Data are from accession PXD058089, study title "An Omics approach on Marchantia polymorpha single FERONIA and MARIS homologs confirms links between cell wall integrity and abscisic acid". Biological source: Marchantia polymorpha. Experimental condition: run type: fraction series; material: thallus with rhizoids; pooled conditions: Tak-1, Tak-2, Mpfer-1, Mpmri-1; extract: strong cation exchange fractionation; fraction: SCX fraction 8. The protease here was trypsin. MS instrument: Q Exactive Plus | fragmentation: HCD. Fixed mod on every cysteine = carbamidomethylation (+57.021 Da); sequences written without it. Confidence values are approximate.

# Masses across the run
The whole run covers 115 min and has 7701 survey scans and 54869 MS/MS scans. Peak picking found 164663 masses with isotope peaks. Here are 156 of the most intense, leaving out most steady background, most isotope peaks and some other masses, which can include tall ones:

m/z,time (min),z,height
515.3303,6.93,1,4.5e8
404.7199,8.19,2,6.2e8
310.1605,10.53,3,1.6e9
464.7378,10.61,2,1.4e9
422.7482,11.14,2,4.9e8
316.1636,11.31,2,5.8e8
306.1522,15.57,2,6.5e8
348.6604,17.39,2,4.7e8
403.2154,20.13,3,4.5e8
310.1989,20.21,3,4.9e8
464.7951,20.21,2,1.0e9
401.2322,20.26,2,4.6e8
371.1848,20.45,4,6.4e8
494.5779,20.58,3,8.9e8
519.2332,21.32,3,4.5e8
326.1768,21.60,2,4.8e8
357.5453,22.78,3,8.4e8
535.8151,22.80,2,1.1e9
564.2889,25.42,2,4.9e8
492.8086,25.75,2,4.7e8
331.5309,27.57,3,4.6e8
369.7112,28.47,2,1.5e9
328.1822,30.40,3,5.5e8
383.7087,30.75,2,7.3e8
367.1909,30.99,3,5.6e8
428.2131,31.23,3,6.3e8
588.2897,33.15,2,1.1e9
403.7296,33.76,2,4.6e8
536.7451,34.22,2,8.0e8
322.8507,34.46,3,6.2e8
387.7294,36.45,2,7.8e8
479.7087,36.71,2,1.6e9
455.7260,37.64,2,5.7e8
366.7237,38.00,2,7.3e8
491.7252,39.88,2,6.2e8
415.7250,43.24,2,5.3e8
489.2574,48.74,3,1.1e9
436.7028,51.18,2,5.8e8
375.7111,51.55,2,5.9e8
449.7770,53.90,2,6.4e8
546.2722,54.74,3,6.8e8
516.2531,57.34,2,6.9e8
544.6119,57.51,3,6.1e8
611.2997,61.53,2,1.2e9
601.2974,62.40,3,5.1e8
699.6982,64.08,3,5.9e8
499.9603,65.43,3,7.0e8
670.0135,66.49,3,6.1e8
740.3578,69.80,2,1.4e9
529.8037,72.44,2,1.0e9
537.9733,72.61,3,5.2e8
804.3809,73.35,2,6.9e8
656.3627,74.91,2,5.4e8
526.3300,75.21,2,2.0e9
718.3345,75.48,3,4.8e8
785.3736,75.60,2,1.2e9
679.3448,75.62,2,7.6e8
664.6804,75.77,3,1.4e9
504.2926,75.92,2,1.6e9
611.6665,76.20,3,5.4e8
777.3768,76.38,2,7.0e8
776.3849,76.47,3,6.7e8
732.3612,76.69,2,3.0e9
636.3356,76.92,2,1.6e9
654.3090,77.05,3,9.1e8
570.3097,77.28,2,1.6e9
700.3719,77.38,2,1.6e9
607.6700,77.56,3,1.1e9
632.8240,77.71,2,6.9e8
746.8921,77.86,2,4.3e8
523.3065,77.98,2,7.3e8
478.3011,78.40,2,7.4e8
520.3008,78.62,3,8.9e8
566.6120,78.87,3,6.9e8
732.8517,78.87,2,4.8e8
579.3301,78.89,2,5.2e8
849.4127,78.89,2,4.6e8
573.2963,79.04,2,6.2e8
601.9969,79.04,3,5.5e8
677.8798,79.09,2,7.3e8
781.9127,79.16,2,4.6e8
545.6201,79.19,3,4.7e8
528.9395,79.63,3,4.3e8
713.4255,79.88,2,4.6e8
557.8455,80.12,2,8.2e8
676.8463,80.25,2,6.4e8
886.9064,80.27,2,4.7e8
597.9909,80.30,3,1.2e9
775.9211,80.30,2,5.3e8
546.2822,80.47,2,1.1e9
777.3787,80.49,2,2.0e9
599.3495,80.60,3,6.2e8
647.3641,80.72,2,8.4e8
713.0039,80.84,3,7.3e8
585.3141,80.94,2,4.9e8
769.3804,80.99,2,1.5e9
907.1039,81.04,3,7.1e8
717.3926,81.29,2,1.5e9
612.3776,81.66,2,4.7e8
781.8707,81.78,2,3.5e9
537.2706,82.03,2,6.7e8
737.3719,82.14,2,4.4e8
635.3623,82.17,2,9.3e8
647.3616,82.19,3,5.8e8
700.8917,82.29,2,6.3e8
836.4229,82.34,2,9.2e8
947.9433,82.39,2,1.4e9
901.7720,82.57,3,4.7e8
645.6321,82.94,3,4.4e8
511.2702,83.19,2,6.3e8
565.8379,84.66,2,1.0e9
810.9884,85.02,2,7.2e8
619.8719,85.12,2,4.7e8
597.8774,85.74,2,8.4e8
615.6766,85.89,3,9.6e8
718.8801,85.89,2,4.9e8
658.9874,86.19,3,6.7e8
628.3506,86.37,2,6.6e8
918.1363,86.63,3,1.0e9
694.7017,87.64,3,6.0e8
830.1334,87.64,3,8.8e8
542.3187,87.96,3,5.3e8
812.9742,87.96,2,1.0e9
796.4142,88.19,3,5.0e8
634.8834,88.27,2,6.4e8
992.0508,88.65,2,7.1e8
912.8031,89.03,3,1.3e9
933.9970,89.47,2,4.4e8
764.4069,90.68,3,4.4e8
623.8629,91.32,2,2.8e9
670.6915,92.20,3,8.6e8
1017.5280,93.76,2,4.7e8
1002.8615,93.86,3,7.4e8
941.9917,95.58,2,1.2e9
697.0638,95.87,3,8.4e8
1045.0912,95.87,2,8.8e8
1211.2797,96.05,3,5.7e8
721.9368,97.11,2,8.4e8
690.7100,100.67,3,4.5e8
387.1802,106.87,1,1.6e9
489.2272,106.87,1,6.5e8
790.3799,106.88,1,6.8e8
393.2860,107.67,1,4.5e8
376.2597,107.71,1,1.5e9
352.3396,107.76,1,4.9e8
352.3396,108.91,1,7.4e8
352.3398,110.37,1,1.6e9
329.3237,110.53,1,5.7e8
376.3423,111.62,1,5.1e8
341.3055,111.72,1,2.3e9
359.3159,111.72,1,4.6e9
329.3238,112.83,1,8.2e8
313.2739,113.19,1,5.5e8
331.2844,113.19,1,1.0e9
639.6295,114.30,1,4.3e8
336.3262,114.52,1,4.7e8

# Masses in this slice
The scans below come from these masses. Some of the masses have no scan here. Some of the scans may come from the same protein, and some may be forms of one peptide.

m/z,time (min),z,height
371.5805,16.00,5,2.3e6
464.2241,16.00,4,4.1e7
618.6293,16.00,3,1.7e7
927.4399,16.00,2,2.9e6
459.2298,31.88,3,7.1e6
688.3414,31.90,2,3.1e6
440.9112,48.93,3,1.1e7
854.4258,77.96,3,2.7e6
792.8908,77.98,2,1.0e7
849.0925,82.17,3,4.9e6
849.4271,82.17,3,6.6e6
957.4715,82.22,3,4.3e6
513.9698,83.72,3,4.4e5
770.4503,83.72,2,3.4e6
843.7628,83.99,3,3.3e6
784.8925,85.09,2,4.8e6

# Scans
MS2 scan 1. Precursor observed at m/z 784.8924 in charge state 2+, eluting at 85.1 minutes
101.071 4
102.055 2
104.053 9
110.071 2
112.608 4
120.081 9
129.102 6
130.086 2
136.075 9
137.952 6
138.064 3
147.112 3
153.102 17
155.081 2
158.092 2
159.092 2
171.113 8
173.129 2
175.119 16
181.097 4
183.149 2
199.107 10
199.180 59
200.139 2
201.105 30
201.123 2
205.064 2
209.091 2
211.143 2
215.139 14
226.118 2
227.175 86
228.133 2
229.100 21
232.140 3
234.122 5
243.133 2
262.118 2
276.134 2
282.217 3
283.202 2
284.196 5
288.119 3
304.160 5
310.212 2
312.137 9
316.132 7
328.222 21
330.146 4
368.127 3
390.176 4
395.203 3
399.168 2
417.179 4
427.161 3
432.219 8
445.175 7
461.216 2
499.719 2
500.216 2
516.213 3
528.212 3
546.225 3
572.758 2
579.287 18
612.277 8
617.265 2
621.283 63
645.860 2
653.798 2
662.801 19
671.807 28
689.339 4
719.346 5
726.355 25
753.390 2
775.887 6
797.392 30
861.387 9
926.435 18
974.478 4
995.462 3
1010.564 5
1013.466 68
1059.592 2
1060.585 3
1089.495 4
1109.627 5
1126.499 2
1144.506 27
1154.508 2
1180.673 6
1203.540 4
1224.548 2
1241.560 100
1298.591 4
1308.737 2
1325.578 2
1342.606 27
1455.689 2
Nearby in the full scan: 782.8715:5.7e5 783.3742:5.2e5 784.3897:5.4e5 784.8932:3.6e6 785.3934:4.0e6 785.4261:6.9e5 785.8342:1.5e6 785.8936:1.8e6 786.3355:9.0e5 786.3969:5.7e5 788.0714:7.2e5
Best match: ILTPMSEAFFQER - high, 99%
Explained peaks: 175.12: y1 +R | 304.16: y2 +E | 432.22: y3 +Q | 579.29: y4 +F | 726.36: y5 +F | 797.39: y6 +A | 926.44: y7 +E | 1013.47: y8 +S | 1144.51: y9 +M | 572.76: y9 2+ | 1241.56: y10 +P | 621.28: y10 2+ | 1342.61: y11 +T | 671.81: y11 2+ | 1455.69: y12 +L | 227.18: b2 +IL | 328.22: b3 +T | 158.09: y1-NH3 | 995.46: y8-H2O | 1126.50: y9-H2O | 612.28: y10-H2O 2+ | 1325.58: y11-NH3 | 662.80: y11-H2O 2+ | 719.35: y12-H2O 2+ | 310.21: b3-H2O | 199.18: a2 | 775.89: prec-H2O 2+ | 171.11: internal TP-CO | 181.10: internal TP-H2O | 199.11: internal TP | 201.11: internal PM-CO | 215.14: internal LT | 229.10: internal PM | 276.13: internal FQ | 288.12: internal SEA | 312.14: internal TPM-H2O | 316.13: internal PMS | 330.15: internal TPM | 417.18: internal TPMS | 445.18: internal PMSE | 516.21: internal PMSEA | 101.07: Q immonium | 102.06: E immonium | 104.05: M immonium | 120.08: F immonium
Probably co-isolated: M[+15.9949]GYNDLGDFFYGR (2+, m/z 785.84): 205.06: b2 | 232.14: y2 | 368.13: b3 | 395.20: y3 | 689.34: y5 | 861.39: y7 | 1089.50: y9 | 1203.54: y10

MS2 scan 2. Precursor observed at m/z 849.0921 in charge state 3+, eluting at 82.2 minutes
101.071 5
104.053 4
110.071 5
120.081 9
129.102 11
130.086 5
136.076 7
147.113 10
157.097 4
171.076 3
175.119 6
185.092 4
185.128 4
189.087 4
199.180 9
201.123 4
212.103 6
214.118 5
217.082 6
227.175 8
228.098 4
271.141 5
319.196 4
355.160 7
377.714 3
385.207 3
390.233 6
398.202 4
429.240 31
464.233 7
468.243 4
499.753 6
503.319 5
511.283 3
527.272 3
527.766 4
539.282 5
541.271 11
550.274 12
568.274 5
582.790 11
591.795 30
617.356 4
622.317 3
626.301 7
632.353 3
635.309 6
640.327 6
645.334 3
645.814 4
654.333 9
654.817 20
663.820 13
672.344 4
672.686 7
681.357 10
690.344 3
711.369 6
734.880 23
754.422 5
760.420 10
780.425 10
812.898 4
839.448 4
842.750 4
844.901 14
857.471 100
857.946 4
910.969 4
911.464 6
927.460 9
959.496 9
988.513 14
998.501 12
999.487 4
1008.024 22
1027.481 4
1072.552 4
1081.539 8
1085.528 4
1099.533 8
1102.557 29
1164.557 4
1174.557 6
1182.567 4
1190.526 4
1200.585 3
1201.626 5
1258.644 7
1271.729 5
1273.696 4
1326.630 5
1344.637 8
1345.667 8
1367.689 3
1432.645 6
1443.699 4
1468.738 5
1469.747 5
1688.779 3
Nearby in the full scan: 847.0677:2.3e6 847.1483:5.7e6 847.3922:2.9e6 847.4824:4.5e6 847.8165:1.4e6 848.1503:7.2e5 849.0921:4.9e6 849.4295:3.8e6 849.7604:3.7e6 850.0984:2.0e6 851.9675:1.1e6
Best match: SEITHIVM[+15.9949]ATTSGVNMPGAELATAK - high, 99%
Explained peaks: 147.11: y1 +K | 319.20: y3 +TA | 390.23: y4 +A | 503.32: y5 +L | 632.35: y6 +E | 760.42: y8 +GA | 857.47: y9 +P | 429.24: y9 2+ | 988.51: y10 +M | 1102.56: y11 +N | 1201.63: y12 +V | 1258.64: y13 +G | 1345.67: y14 +S | 217.08: b2 +SE | 568.27: b5 +ITH | 681.36: b6 +I | 780.43: b7 +V | 927.46: b8 +M[+15.9949] | 464.23: b8 2+ | 998.50: b9 +A | 499.75: b9 2+ | 1099.53: b10 +T | 550.27: b10 2+ | 1200.59: b11 +T | 1344.64: b13 +SG | 1443.70: b14 +V | 1688.78: b16 +NM | 844.90: b16 2+ | 1164.56: b23 2+ | 129.10: y1-H2O | 130.09: y1-NH3 | 201.12: y2-NH3 | 1085.53: y11-NH3 | 1081.54: b10-H2O | 541.27: b10-H2O 2+ | 1182.57: b11-H2O | 591.80: b11-H2O 2+ | 635.31: b12-H2O 2+ | 1326.63: b13-H2O | 663.82: b13-H2O 2+ | 189.09: a2 | 157.10: internal GV | 185.13: internal LA | 214.12: internal VN | 271.14: internal GVN | 355.16: internal PGAE | 385.21: internal AELA | 468.24: internal PGAEL | 539.28: internal PGAELA | 104.05: M immonium | 110.07: H immonium

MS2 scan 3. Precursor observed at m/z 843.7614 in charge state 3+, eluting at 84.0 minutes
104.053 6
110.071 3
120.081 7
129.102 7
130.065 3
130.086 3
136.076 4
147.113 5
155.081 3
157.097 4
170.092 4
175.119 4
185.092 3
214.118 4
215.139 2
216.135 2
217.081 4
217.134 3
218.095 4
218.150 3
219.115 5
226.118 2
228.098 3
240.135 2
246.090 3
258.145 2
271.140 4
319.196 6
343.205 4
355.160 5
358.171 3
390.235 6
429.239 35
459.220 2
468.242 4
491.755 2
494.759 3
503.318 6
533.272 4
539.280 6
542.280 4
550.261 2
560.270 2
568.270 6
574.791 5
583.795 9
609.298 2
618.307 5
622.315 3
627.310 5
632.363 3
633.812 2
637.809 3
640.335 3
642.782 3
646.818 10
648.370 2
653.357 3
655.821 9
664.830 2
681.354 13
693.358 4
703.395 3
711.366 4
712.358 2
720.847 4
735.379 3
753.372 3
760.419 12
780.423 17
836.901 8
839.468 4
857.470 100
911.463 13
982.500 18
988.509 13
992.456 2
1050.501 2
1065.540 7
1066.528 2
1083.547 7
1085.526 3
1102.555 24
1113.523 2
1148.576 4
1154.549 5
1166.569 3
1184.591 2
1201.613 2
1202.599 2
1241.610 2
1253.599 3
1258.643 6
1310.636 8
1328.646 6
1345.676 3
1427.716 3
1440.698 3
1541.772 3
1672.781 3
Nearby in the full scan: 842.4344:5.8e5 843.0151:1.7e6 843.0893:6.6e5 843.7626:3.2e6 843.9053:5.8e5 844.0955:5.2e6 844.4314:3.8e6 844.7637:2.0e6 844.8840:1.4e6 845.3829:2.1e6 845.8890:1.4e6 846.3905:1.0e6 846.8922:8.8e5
Relative to scan 2, the neutral mass is about 15.99 Da lighter. Shared peaks include scan 2's y8, y9, y9 2+, y10, y11, y12, y13 and y14. Shifted by that mass, divided by the ion's charge: scan 2's b8 to 911.46, b9 to 982.50, b9 2+ to 491.76, b10 to 1083.55, b10 2+ to 542.28.
Best match: SEITHIVMATTSGVNMPGAELATAK - high, 99%
Explained peaks: 147.11: y1 +K | 218.15: y2 +A | 319.20: y3 +T | 390.24: y4 +A | 503.32: y5 +L | 632.36: y6 +E | 703.40: y7 +A | 760.42: y8 +G | 857.47: y9 +P | 429.24: y9 2+ | 988.51: y10 +M | 494.76: y10 2+ | 1102.56: y11 +N | 1201.61: y12 +V | 1258.64: y13 +G | 1345.68: y14 +S | 217.08: b2 +SE | 568.27: b5 +ITH | 681.35: b6 +I | 780.42: b7 +V | 911.46: b8 +M | 982.50: b9 +A | 491.76: b9 2+ | 1083.55: b10 +T | 542.28: b10 2+ | 1184.59: b11 +T | 1328.65: b13 +SG | 664.83: b13 2+ | 1427.72: b14 +V | 1541.77: b15 +N | 1672.78: b16 +M | 836.90: b16 2+ | 129.10: y1-H2O | 130.09: y1-NH3 | 839.47: y9-H2O | 1085.53: y11-NH3 | 1241.61: y13-NH3 | 1148.58: y23-NH3 2+ | 550.26: b5-H2O | 1065.54: b10-H2O | 533.27: b10-H2O 2+ | 583.80: b11-H2O 2+ | 627.31: b12-H2O 2+ | 1310.64: b13-H2O | 655.82: b13-H2O 2+ | 653.36: a6 | 155.08: internal PG | 157.10: internal GV | 214.12: internal VN | 215.14: internal IT | 218.10: internal NM-CO | 226.12: internal PGA | 246.09: internal NM | 271.14: internal GVN | 355.16: internal PGAE | 358.17: internal SGVN | 468.24: internal PGAEL | 539.28: internal PGAELA | 104.05: M immonium | 110.07: H immonium

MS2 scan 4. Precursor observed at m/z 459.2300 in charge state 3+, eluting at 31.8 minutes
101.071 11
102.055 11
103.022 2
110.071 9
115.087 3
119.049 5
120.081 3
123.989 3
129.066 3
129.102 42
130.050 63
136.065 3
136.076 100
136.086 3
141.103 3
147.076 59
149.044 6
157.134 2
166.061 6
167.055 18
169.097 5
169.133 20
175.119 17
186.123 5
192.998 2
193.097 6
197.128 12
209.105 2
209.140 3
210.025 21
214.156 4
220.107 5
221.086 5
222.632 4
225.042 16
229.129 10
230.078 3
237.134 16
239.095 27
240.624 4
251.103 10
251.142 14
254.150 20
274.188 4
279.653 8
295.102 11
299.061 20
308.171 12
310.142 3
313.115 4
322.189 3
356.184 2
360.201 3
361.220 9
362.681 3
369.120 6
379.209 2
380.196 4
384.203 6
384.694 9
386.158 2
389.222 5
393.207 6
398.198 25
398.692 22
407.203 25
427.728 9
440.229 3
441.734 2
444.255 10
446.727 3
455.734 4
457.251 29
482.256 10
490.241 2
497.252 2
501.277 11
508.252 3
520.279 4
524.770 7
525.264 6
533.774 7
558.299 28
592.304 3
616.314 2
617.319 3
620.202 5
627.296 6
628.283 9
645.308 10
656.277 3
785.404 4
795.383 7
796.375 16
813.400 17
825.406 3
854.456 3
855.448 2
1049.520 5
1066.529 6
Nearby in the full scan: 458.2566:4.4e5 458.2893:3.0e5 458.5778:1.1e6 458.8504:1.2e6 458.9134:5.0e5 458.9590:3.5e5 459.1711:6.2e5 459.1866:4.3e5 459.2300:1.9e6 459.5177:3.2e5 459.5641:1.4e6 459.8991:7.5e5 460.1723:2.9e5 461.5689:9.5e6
Best match: QLHEHPAPVGYQ - high, 99%
Explained peaks: 147.08: y1 +Q | 310.14: y2 +Y | 379.21: b3 +QLH | 508.25: b4 +E | 645.31: b5 +H | 813.40: b7 +PA | 407.20: b7 2+ | 455.73: b8 2+ +P | 533.77: b10 2+ +VG | 129.07: y1-H2O | 130.05: y1-NH3 | 490.24: b4-H2O | 627.30: b5-H2O | 628.28: b5-NH3 | 362.68: b6-H2O 2+ | 795.38: b7-H2O | 796.38: b7-NH3 | 398.20: b7-H2O 2+ | 398.69: b7-NH3 2+ | 446.73: b8-H2O 2+ | 1049.52: b10-NH3 | 524.77: b10-H2O 2+ | 525.26: b10-NH3 2+ | 101.07: a1 | 214.16: a2 | 617.32: a5 | 785.40: a7 | 141.10: internal PA-CO | 169.10: internal PA | 169.13: internal PV-CO | 197.13: internal PV | 254.15: internal PVG | 102.06: E immonium | 110.07: H immonium | 136.08: Y immonium

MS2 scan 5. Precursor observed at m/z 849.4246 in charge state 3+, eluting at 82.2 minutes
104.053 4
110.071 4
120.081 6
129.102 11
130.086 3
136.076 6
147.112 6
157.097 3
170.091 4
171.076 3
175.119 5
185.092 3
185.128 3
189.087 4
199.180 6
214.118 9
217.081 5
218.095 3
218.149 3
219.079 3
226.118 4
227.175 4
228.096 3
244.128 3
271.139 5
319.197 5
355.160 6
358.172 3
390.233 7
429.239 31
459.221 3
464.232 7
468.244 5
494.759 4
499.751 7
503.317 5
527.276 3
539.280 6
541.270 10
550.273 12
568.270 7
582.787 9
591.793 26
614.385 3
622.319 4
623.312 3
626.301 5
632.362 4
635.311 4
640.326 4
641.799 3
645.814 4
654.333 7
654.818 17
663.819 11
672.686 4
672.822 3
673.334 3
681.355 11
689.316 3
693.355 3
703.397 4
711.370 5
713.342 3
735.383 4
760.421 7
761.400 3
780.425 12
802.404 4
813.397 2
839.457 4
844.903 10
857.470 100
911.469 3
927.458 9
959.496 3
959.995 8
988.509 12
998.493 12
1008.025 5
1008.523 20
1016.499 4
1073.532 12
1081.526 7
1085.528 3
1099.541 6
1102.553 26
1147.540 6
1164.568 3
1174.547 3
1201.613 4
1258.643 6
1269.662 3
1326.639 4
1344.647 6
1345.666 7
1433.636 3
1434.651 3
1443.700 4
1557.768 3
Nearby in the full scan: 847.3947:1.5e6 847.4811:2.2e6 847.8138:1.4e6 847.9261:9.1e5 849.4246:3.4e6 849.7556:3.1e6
Best match: SEITHIVM[+15.9949]ATTSGVNMPGAELATAK picked at isotope +1 - high, 99%
Explained peaks: 147.11: y1 +K | 218.15: y2 +A | 319.20: y3 +T | 390.23: y4 +A | 503.32: y5 +L | 632.36: y6 +E | 703.40: y7 +A | 760.42: y8 +G | 857.47: y9 +P | 429.24: y9 2+ | 988.51: y10 +M | 494.76: y10 2+ | 1102.55: y11 +N | 1201.61: y12 +V | 1258.64: y13 +G | 1345.67: y14 +S | 673.33: y14 2+ | 217.08: b2 +SE | 568.27: b5 +ITH | 681.36: b6 +I | 780.43: b7 +V | 927.46: b8 +M[+15.9949] | 464.23: b8 2+ | 998.49: b9 +A | 499.75: b9 2+ | 1099.54: b10 +T | 550.27: b10 2+ | 1344.65: b13 +TSG | 672.82: b13 2+ | 1443.70: b14 +V | 844.90: b16 2+ +NM | 1164.57: b23 2+ | 129.10: y1-H2O | 130.09: y1-NH3 | 839.46: y9-H2O | 1085.53: y11-NH3 | 1081.53: b10-H2O | 541.27: b10-H2O 2+ | 591.79: b11-H2O 2+ | 635.31: b12-H2O 2+ | 1326.64: b13-H2O | 663.82: b13-H2O 2+ | 189.09: a2 | 157.10: internal GV | 185.13: internal LA | 214.12: internal VN | 219.08: internal M[+15.9949]A | 226.12: internal PGA | 244.13: internal SGV | 271.14: internal GVN | 355.16: internal PGAE | 358.17: internal SGVN | 468.24: internal PGAEL | 539.28: internal PGAELA | 104.05: M immonium | 110.07: H immonium

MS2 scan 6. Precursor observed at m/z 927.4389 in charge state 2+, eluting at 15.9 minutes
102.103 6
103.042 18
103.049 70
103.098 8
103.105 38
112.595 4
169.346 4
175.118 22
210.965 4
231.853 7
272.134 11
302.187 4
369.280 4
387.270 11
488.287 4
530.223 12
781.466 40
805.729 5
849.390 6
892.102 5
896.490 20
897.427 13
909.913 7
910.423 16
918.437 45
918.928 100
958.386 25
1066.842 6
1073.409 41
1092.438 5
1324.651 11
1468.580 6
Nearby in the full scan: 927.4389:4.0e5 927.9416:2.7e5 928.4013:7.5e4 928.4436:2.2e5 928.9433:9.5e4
Best match: RDEEAQNDDKHELVR - high, 99%
Explained peaks: 175.12: y1 +R | 387.27: y3 +LV | 781.47: y6 +KHE | 896.49: y7 +D | 1324.65: y11 | 849.39: y14 2+ +DEE | 272.13: b2 +RD | 530.22: b4 +EE | 958.39: b8 | 1073.41: b9 +D | 918.44: prec-H2O 2+ | 918.93: prec-NH3 2+

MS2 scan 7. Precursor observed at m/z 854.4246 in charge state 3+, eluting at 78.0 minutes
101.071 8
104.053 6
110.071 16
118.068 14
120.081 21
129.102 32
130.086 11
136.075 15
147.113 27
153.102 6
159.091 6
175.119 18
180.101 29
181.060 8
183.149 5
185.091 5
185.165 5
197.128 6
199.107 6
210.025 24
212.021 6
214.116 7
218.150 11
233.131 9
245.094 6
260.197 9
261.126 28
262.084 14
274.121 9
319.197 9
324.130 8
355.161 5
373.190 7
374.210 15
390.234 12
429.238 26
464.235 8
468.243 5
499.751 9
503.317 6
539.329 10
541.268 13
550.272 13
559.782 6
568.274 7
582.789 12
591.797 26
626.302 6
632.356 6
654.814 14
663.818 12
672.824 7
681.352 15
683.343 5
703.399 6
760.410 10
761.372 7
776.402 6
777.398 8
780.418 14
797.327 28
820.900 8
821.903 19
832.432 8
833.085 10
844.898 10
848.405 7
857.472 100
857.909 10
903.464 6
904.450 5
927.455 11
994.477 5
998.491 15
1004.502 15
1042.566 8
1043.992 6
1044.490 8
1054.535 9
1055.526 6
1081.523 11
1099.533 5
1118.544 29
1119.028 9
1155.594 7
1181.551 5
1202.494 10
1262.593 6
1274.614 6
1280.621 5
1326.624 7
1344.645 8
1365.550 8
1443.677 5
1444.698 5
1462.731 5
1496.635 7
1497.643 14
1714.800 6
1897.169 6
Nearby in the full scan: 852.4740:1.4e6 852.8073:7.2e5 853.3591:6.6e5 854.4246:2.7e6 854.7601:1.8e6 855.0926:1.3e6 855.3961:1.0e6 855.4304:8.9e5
Relative to scan 2, the neutral mass is about 16.00 Da heavier. Shared peaks include scan 2's y1, y3, y4, y5, y6, y8, y9 and y9 2+. Moved by the same mass: that scan's y10 to 1004.50, y11 to 1118.54.
Best match: SEITHIVM[+15.9949]ATTSGVNM[+15.9949]PGAELATAK - high, 99%
Explained peaks: 147.11: y1 +K | 218.15: y2 +A | 319.20: y3 +T | 390.23: y4 +A | 503.32: y5 +L | 632.36: y6 +E | 703.40: y7 +A | 760.41: y8 +G | 857.47: y9 +P | 429.24: y9 2+ | 1004.50: y10 +M[+15.9949] | 1118.54: y11 +N | 559.78: y11 2+ | 1462.73: y15 | 568.27: b5 | 681.35: b6 +I | 780.42: b7 +V | 927.46: b8 +M[+15.9949] | 464.24: b8 2+ | 998.49: b9 +A | 499.75: b9 2+ | 1099.53: b10 +T | 550.27: b10 2+ | 1344.65: b13 +TSG | 672.82: b13 2+ | 129.10: y1-H2O | 130.09: y1-NH3 | 1444.70: y15-H2O | 1081.52: b10-H2O | 541.27: b10-H2O 2+ | 591.80: b11-H2O 2+ | 1326.62: b13-H2O | 663.82: b13-H2O 2+ | 833.09: prec-CH4SO 3+ | 848.41: prec-H2O 3+ | 214.12: internal VN | 245.09: internal M[+15.9949]P | 262.08: internal NM[+15.9949] | 355.16: internal PGAE | 468.24: internal PGAEL | 104.05: M immonium | 110.07: H immonium

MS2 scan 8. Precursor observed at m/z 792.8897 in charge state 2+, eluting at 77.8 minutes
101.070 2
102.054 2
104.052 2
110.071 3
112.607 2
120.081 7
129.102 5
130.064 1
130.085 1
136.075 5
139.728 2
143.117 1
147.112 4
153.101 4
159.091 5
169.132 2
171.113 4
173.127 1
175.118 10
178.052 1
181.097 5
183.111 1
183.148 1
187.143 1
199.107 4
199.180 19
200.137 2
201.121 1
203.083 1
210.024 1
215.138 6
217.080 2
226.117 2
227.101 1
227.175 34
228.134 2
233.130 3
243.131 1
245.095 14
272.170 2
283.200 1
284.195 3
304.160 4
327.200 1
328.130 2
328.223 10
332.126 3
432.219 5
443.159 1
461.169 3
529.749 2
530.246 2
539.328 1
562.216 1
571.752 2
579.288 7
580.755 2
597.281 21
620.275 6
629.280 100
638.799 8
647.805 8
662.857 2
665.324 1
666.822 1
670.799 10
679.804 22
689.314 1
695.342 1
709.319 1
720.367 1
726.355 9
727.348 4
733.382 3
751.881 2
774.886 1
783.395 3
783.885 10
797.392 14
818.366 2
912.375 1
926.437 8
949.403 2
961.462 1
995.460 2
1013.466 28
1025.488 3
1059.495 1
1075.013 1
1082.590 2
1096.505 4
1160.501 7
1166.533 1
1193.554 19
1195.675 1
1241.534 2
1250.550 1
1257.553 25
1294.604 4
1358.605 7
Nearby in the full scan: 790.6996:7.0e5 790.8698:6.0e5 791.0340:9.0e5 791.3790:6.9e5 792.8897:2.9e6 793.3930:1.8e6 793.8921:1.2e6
Against scan 1, this peptide measures about 15.99 Da heavier. Recurring here: that scan's y1, y2, y3, y4, y5, y6, y7 and y8. Moved by the same mass, divided by the ion's charge: that scan's y9 to 1160.50, y9 2+ to 580.76, y10 to 1257.55, y10 2+ to 629.28, y11 to 1358.61.
Best match: ILTPM[+15.9949]SEAFFQER - high, 99%
Explained peaks: 175.12: y1 +R | 304.16: y2 +E | 432.22: y3 +Q | 579.29: y4 +F | 726.36: y5 +F | 797.39: y6 +A | 926.44: y7 +E | 1013.47: y8 +S | 1160.50: y9 +M[+15.9949] | 580.76: y9 2+ | 1257.55: y10 +P | 629.28: y10 2+ | 1358.61: y11 +T | 679.80: y11 2+ | 227.18: b2 +IL | 328.22: b3 +T | 995.46: y8-H2O | 1096.51: y9-CH4SO | 571.75: y9-H2O 2+ | 1193.55: y10-CH4SO | 597.28: y10-CH4SO 2+ | 620.28: y10-H2O 2+ | 1294.60: y11-CH4SO | 647.81: y11-CH4SO 2+ | 670.80: y11-H2O 2+ | 727.35: y12-H2O 2+ | 199.18: a2 | 783.89: prec-H2O 2+ | 171.11: internal TP-CO | 181.10: internal TP-H2O | 187.14: internal LT-CO | 199.11: internal TP | 215.14: internal LT | 217.08: internal SE | 245.10: internal PM[+15.9949] | 332.13: internal PM[+15.9949]S | 461.17: internal PM[+15.9949]SE | 101.07: Q immonium | 102.05: E immonium | 104.05: M immonium | 120.08: F immonium

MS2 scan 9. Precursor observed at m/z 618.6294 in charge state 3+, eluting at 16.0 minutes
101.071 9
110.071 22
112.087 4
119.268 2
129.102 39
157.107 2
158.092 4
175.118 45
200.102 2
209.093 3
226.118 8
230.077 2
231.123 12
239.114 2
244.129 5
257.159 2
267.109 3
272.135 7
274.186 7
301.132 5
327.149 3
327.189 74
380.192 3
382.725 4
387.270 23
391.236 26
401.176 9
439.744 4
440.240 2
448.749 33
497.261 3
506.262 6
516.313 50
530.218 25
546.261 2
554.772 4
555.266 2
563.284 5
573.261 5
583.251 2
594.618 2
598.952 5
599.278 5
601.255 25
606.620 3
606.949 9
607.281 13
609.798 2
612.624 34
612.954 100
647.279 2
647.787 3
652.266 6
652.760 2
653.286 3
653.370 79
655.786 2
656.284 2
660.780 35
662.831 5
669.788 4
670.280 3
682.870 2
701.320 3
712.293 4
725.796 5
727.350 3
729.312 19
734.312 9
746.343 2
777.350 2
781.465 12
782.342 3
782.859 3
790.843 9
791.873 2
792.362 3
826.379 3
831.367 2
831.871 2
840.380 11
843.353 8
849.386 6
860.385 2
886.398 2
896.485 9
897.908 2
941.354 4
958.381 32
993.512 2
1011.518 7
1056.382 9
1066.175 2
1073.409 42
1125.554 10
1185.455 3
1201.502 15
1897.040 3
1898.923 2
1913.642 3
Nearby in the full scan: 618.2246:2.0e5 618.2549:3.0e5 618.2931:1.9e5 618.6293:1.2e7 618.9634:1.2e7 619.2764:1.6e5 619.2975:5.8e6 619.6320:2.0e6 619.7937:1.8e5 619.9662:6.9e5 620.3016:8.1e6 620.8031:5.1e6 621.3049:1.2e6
Same neutral mass as scan 6, at another charge and at about the same time. Shared peaks include that scan's b4, b8, b9, y1, y3, y6, y7 and y14 2+.
Best match: RDEEAQNDDKHELVR - high, 99%
Explained peaks: 175.12: y1 +R | 274.19: y2 +V | 387.27: y3 +L | 516.31: y4 +E | 653.37: y5 +H | 327.19: y5 2+ | 781.47: y6 +K | 391.24: y6 2+ | 896.49: y7 +D | 448.75: y7 2+ | 1011.52: y8 +D | 506.26: y8 2+ | 1125.55: y9 +N | 563.28: y9 2+ | 662.83: y11 2+ +AQ | 727.35: y12 2+ +E | 791.87: y13 2+ +E | 849.39: y14 2+ +D | 272.14: b2 +RD | 401.18: b3 +E | 530.22: b4 +E | 601.26: b5 +A | 301.13: b5 2+ | 729.31: b6 +Q | 843.35: b7 +N | 958.38: b8 +D | 1073.41: b9 +D | 1201.50: b10 +K | 669.79: b11 2+ +H | 734.31: b12 2+ +E | 790.84: b13 2+ +L | 840.38: b14 2+ +V | 157.11: y1-H2O | 158.09: y1-NH3 | 257.16: y2-NH3 | 382.73: y6-NH3 2+ | 439.74: y7-H2O 2+ | 440.24: y7-NH3 2+ | 993.51: y8-H2O | 497.26: y8-H2O 2+ | 554.77: y9-NH3 2+ | 712.29: b6-NH3 | 941.35: b8-NH3 | 1056.38: b9-NH3 | 660.78: b11-H2O 2+ | 725.80: b12-NH3 2+ | 831.87: b14-NH3 2+ | 573.26: a5 | 701.32: a6 | 612.62: prec-H2O 3+ | 612.95: prec-NH3 3+ | 200.10: internal AQ | 230.08: internal ND | 239.11: internal HE-CO | 244.13: internal DK | 267.11: internal HE | 380.19: internal HEL | 101.07: Q immonium | 110.07: H immonium | 112.09: R-NH3 immonium

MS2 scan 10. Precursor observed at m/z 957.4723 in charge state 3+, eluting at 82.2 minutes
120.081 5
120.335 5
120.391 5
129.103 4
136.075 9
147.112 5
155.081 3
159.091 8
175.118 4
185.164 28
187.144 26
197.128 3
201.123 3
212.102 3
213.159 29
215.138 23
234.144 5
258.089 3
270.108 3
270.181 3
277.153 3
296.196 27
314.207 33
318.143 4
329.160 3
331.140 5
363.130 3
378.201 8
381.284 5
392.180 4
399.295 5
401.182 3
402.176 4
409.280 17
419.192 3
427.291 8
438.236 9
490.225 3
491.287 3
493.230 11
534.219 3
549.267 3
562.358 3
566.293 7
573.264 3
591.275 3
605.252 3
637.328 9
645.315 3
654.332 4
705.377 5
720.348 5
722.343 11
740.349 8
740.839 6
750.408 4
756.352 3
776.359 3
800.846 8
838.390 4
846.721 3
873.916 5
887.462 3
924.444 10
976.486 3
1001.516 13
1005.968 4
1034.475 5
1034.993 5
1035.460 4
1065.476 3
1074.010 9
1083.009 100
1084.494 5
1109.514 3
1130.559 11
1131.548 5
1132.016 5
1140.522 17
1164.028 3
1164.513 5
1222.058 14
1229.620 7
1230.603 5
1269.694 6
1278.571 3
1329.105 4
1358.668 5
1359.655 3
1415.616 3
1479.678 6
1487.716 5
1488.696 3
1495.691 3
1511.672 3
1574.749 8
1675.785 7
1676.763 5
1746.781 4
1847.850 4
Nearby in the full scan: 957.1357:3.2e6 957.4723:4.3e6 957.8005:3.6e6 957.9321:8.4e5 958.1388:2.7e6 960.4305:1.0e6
Best match: unknown

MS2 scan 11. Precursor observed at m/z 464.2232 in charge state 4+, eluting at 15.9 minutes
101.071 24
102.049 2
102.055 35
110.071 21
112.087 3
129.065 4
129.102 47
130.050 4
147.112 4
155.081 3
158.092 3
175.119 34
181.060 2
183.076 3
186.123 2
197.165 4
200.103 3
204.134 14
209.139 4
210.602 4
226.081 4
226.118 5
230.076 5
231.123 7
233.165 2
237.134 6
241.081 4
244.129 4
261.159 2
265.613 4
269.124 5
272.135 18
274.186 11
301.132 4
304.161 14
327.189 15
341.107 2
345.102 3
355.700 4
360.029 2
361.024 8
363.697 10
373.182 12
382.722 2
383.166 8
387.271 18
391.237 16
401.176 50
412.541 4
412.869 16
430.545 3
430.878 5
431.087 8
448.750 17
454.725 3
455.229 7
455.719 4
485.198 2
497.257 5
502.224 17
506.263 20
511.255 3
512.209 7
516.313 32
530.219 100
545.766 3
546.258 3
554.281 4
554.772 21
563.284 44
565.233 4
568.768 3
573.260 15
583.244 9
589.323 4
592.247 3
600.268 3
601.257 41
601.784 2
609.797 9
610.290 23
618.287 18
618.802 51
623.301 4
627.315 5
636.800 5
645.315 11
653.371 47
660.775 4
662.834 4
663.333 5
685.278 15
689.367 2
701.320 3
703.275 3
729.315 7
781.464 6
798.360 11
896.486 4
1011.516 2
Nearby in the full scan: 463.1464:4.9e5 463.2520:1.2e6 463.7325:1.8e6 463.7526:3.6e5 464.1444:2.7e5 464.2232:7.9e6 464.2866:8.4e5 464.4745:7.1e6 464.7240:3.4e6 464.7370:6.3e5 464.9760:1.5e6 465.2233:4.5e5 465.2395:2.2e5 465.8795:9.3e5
Same neutral mass as scan 6, in a different charge state and at about the same time. Shared peaks include that scan's b2, b4, y1, y3, y6 and y7.
Best match: RDEEAQNDDKHELVR - high, 99%
Explained peaks: 175.12: y1 +R | 274.19: y2 +V | 387.27: y3 +L | 516.31: y4 +E | 653.37: y5 +H | 327.19: y5 2+ | 781.46: y6 +K | 391.24: y6 2+ | 261.16: y6 3+ | 896.49: y7 +D | 448.75: y7 2+ | 1011.52: y8 +D | 506.26: y8 2+ | 563.28: y9 2+ +N | 627.32: y10 2+ +Q | 662.83: y11 2+ +A | 272.14: b2 +RD | 401.18: b3 +E | 530.22: b4 +E | 265.61: b4 2+ | 601.26: b5 +A | 301.13: b5 2+ | 729.32: b6 +Q | 158.09: y1-NH3 | 382.72: y6-NH3 2+ | 497.26: y8-H2O 2+ | 554.28: y9-H2O 2+ | 554.77: y9-NH3 2+ | 618.80: y10-NH3 2+ | 383.17: b3-H2O | 512.21: b4-H2O | 583.24: b5-H2O | 592.25: b10-H2O 2+ | 660.78: b11-H2O 2+ | 373.18: a3 | 502.22: a4 | 573.26: a5 | 701.32: a6 | 200.10: internal AQ | 230.08: internal ND | 244.13: internal DK | 345.10: internal NDD | 101.07: Q immonium | 102.06: E immonium | 110.07: H immonium | 112.09: R-NH3 immonium | 663.33: y11 2+ isotope

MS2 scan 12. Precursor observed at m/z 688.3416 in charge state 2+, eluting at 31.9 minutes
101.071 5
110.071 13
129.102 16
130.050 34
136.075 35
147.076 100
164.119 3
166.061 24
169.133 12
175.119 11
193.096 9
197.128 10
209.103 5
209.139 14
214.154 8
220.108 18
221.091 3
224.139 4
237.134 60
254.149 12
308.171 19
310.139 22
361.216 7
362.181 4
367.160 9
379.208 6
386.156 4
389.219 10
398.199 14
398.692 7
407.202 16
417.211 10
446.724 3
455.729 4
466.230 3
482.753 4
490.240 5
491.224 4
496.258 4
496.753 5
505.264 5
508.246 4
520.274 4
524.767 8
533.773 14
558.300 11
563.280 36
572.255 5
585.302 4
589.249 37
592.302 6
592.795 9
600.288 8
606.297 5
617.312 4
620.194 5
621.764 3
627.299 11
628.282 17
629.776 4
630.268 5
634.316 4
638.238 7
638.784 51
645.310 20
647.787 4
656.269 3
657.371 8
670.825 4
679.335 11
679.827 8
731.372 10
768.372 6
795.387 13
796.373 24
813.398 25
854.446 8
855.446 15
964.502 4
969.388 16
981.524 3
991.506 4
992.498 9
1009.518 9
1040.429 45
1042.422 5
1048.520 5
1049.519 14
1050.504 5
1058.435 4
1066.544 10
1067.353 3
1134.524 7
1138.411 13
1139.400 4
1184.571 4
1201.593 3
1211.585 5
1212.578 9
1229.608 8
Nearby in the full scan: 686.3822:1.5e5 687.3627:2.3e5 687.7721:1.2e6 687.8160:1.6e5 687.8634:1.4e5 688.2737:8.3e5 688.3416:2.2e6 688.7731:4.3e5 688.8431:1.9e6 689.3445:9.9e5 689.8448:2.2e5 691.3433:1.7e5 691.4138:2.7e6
Same neutral mass as scan 4, at another charge and at about the same time. The peaks in common include that scan's b4, b5, b7, b7 2+, b8 2+, b10 2+, y1 and y2.
Best match: QLHEHPAPVGYQ - high, 99%
Explained peaks: 147.08: y1 +Q | 310.14: y2 +Y | 367.16: y3 +G | 466.23: y4 +V | 563.28: y5 +P | 634.32: y6 +A | 731.37: y7 +P | 1134.52: y10 +HEH | 379.21: b3 +QLH | 508.25: b4 +E | 645.31: b5 +H | 813.40: b7 +PA | 407.20: b7 2+ | 455.73: b8 2+ +P | 1009.52: b9 +V | 505.26: b9 2+ | 1066.54: b10 +G | 533.77: b10 2+ | 1229.61: b11 +Y | 130.05: y1-NH3 | 224.14: b2-H2O | 362.18: b3-NH3 | 490.24: b4-H2O | 491.22: b4-NH3 | 627.30: b5-H2O | 628.28: b5-NH3 | 795.39: b7-H2O | 796.37: b7-NH3 | 398.20: b7-H2O 2+ | 398.69: b7-NH3 2+ | 446.72: b8-H2O 2+ | 991.51: b9-H2O | 992.50: b9-NH3 | 496.26: b9-H2O 2+ | 496.75: b9-NH3 2+ | 1048.52: b10-H2O | 1049.52: b10-NH3 | 524.77: b10-H2O 2+ | 1211.59: b11-H2O | 1212.58: b11-NH3 | 606.30: b11-H2O 2+ | 101.07: a1 | 214.15: a2 | 617.31: a5 | 981.52: a9 | 679.34: prec-H2O 2+ | 679.83: prec-NH3 2+ | 169.13: internal PV-CO | 193.10: internal GY-CO | 197.13: internal PV | 221.09: internal GY | 254.15: internal PVG | 417.21: internal PVGY | 585.30: internal PAPVGY | 110.07: H immonium | 136.08: Y immonium

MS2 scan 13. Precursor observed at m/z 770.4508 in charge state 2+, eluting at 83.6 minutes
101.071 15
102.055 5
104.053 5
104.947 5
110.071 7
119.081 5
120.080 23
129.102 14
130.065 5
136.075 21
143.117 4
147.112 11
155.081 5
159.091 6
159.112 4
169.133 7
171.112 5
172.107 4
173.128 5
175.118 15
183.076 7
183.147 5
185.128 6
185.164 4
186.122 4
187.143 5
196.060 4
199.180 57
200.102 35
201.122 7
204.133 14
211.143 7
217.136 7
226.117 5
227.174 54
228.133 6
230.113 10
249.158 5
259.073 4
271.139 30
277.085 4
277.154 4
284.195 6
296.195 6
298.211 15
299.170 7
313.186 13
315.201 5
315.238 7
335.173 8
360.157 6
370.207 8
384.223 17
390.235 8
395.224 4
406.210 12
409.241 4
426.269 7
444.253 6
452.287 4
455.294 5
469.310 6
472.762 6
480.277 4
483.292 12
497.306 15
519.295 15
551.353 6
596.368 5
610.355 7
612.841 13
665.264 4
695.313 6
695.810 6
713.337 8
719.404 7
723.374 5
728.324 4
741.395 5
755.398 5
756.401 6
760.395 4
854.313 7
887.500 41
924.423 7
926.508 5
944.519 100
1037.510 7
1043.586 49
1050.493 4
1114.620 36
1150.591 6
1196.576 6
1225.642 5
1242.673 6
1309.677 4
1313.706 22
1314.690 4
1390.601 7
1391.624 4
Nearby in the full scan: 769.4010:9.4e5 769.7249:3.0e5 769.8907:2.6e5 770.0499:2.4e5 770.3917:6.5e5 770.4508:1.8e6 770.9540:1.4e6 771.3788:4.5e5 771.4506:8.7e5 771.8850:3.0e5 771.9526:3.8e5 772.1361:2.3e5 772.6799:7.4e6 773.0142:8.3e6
Best match: LIAQAVGPATVLAMGK - high, 99%
Explained peaks: 147.11: y1 +K | 204.13: y2 +G | 335.17: y3 +M | 406.21: y4 +A | 519.30: y5 +L | 719.40: y7 +TV | 887.50: y9 +PA | 444.25: y9 2+ | 944.52: y10 +G | 472.76: y10 2+ | 1043.59: y11 +V | 1114.62: y12 +A | 1242.67: y13 +Q | 1313.71: y14 +A | 227.17: b2 +LI | 298.21: b3 +A | 426.27: b4 +Q | 497.31: b5 +A | 596.37: b6 +V | 129.10: y1-H2O | 186.12: y2-H2O | 926.51: y10-H2O | 612.84: y13-H2O 2+ | 409.24: b4-NH3 | 480.28: b5-NH3 | 199.18: a2 | 469.31: a5 | 143.12: internal AV-CO | 155.08: internal GP | 171.11: internal AV | 172.11: internal AQ-CO | 173.13: internal TV-CO | 185.13: internal IA | 200.10: internal AQ | 201.12: internal TV | 226.12: internal GPA | 228.13: internal AVG | 271.14: internal AQA | 284.20: internal VLA | 299.17: internal QAV | 313.19: internal IAQ | 370.21: internal AQAV | 384.22: internal IAQA | 101.07: Q immonium | 104.05: M immonium

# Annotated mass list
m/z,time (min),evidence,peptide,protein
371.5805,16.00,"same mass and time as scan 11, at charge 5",RDEEAQNDDKHELVR,Ubiquinol oxidase (A0A176VYI1)
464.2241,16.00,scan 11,RDEEAQNDDKHELVR,Ubiquinol oxidase (A0A176VYI1)
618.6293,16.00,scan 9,RDEEAQNDDKHELVR,Ubiquinol oxidase (A0A176VYI1)
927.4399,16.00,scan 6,RDEEAQNDDKHELVR,Ubiquinol oxidase (A0A176VYI1)
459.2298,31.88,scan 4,QLHEHPAPVGYQ,Ubiquinol oxidase (A0A176VYI1)
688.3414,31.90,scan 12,QLHEHPAPVGYQ,Ubiquinol oxidase (A0A176VYI1)
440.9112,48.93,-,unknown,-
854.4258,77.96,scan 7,SEITHIVM[+15.9949]ATTSGVNM[+15.9949]PGAELATAK,Chalcone synthase (A0A176WB84)
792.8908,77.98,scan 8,ILTPM[+15.9949]SEAFFQER,Ubiquinol oxidase (A0A176VYI1)
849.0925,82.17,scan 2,SEITHIVM[+15.9949]ATTSGVNMPGAELATAK,Chalcone synthase (A0A176WB84)
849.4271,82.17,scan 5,SEITHIVM[+15.9949]ATTSGVNMPGAELATAK picked at isotope +1,Chalcone synthase (A0A176WB84)
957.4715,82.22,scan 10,unknown,-
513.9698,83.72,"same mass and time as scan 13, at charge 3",LIAQAVGPATVLAMGK,Chalcone synthase (A0A176WB84)
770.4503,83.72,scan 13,LIAQAVGPATVLAMGK,Chalcone synthase (A0A176WB84)
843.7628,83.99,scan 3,SEITHIVMATTSGVNMPGAELATAK,Chalcone synthase (A0A176WB84)
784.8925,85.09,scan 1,ILTPMSEAFFQER,Ubiquinol oxidase (A0A176VYI1)

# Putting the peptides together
- Scans 1, 4, 6, 8, 9, 11 and 12: 3 peptides of Ubiquinol oxidase (AXG93_4620s1360, A0A176VYI1). These scans cover residues 94-108, 167-179 and 348-359 of its 359 residues.
- Scans 2, 3, 5, 7 and 13: 2 peptides of Chalcone synthase (AXG93_2121s1030, A0A176WB84). These scans cover residues 25-40 and 138-162 of its 411 residues.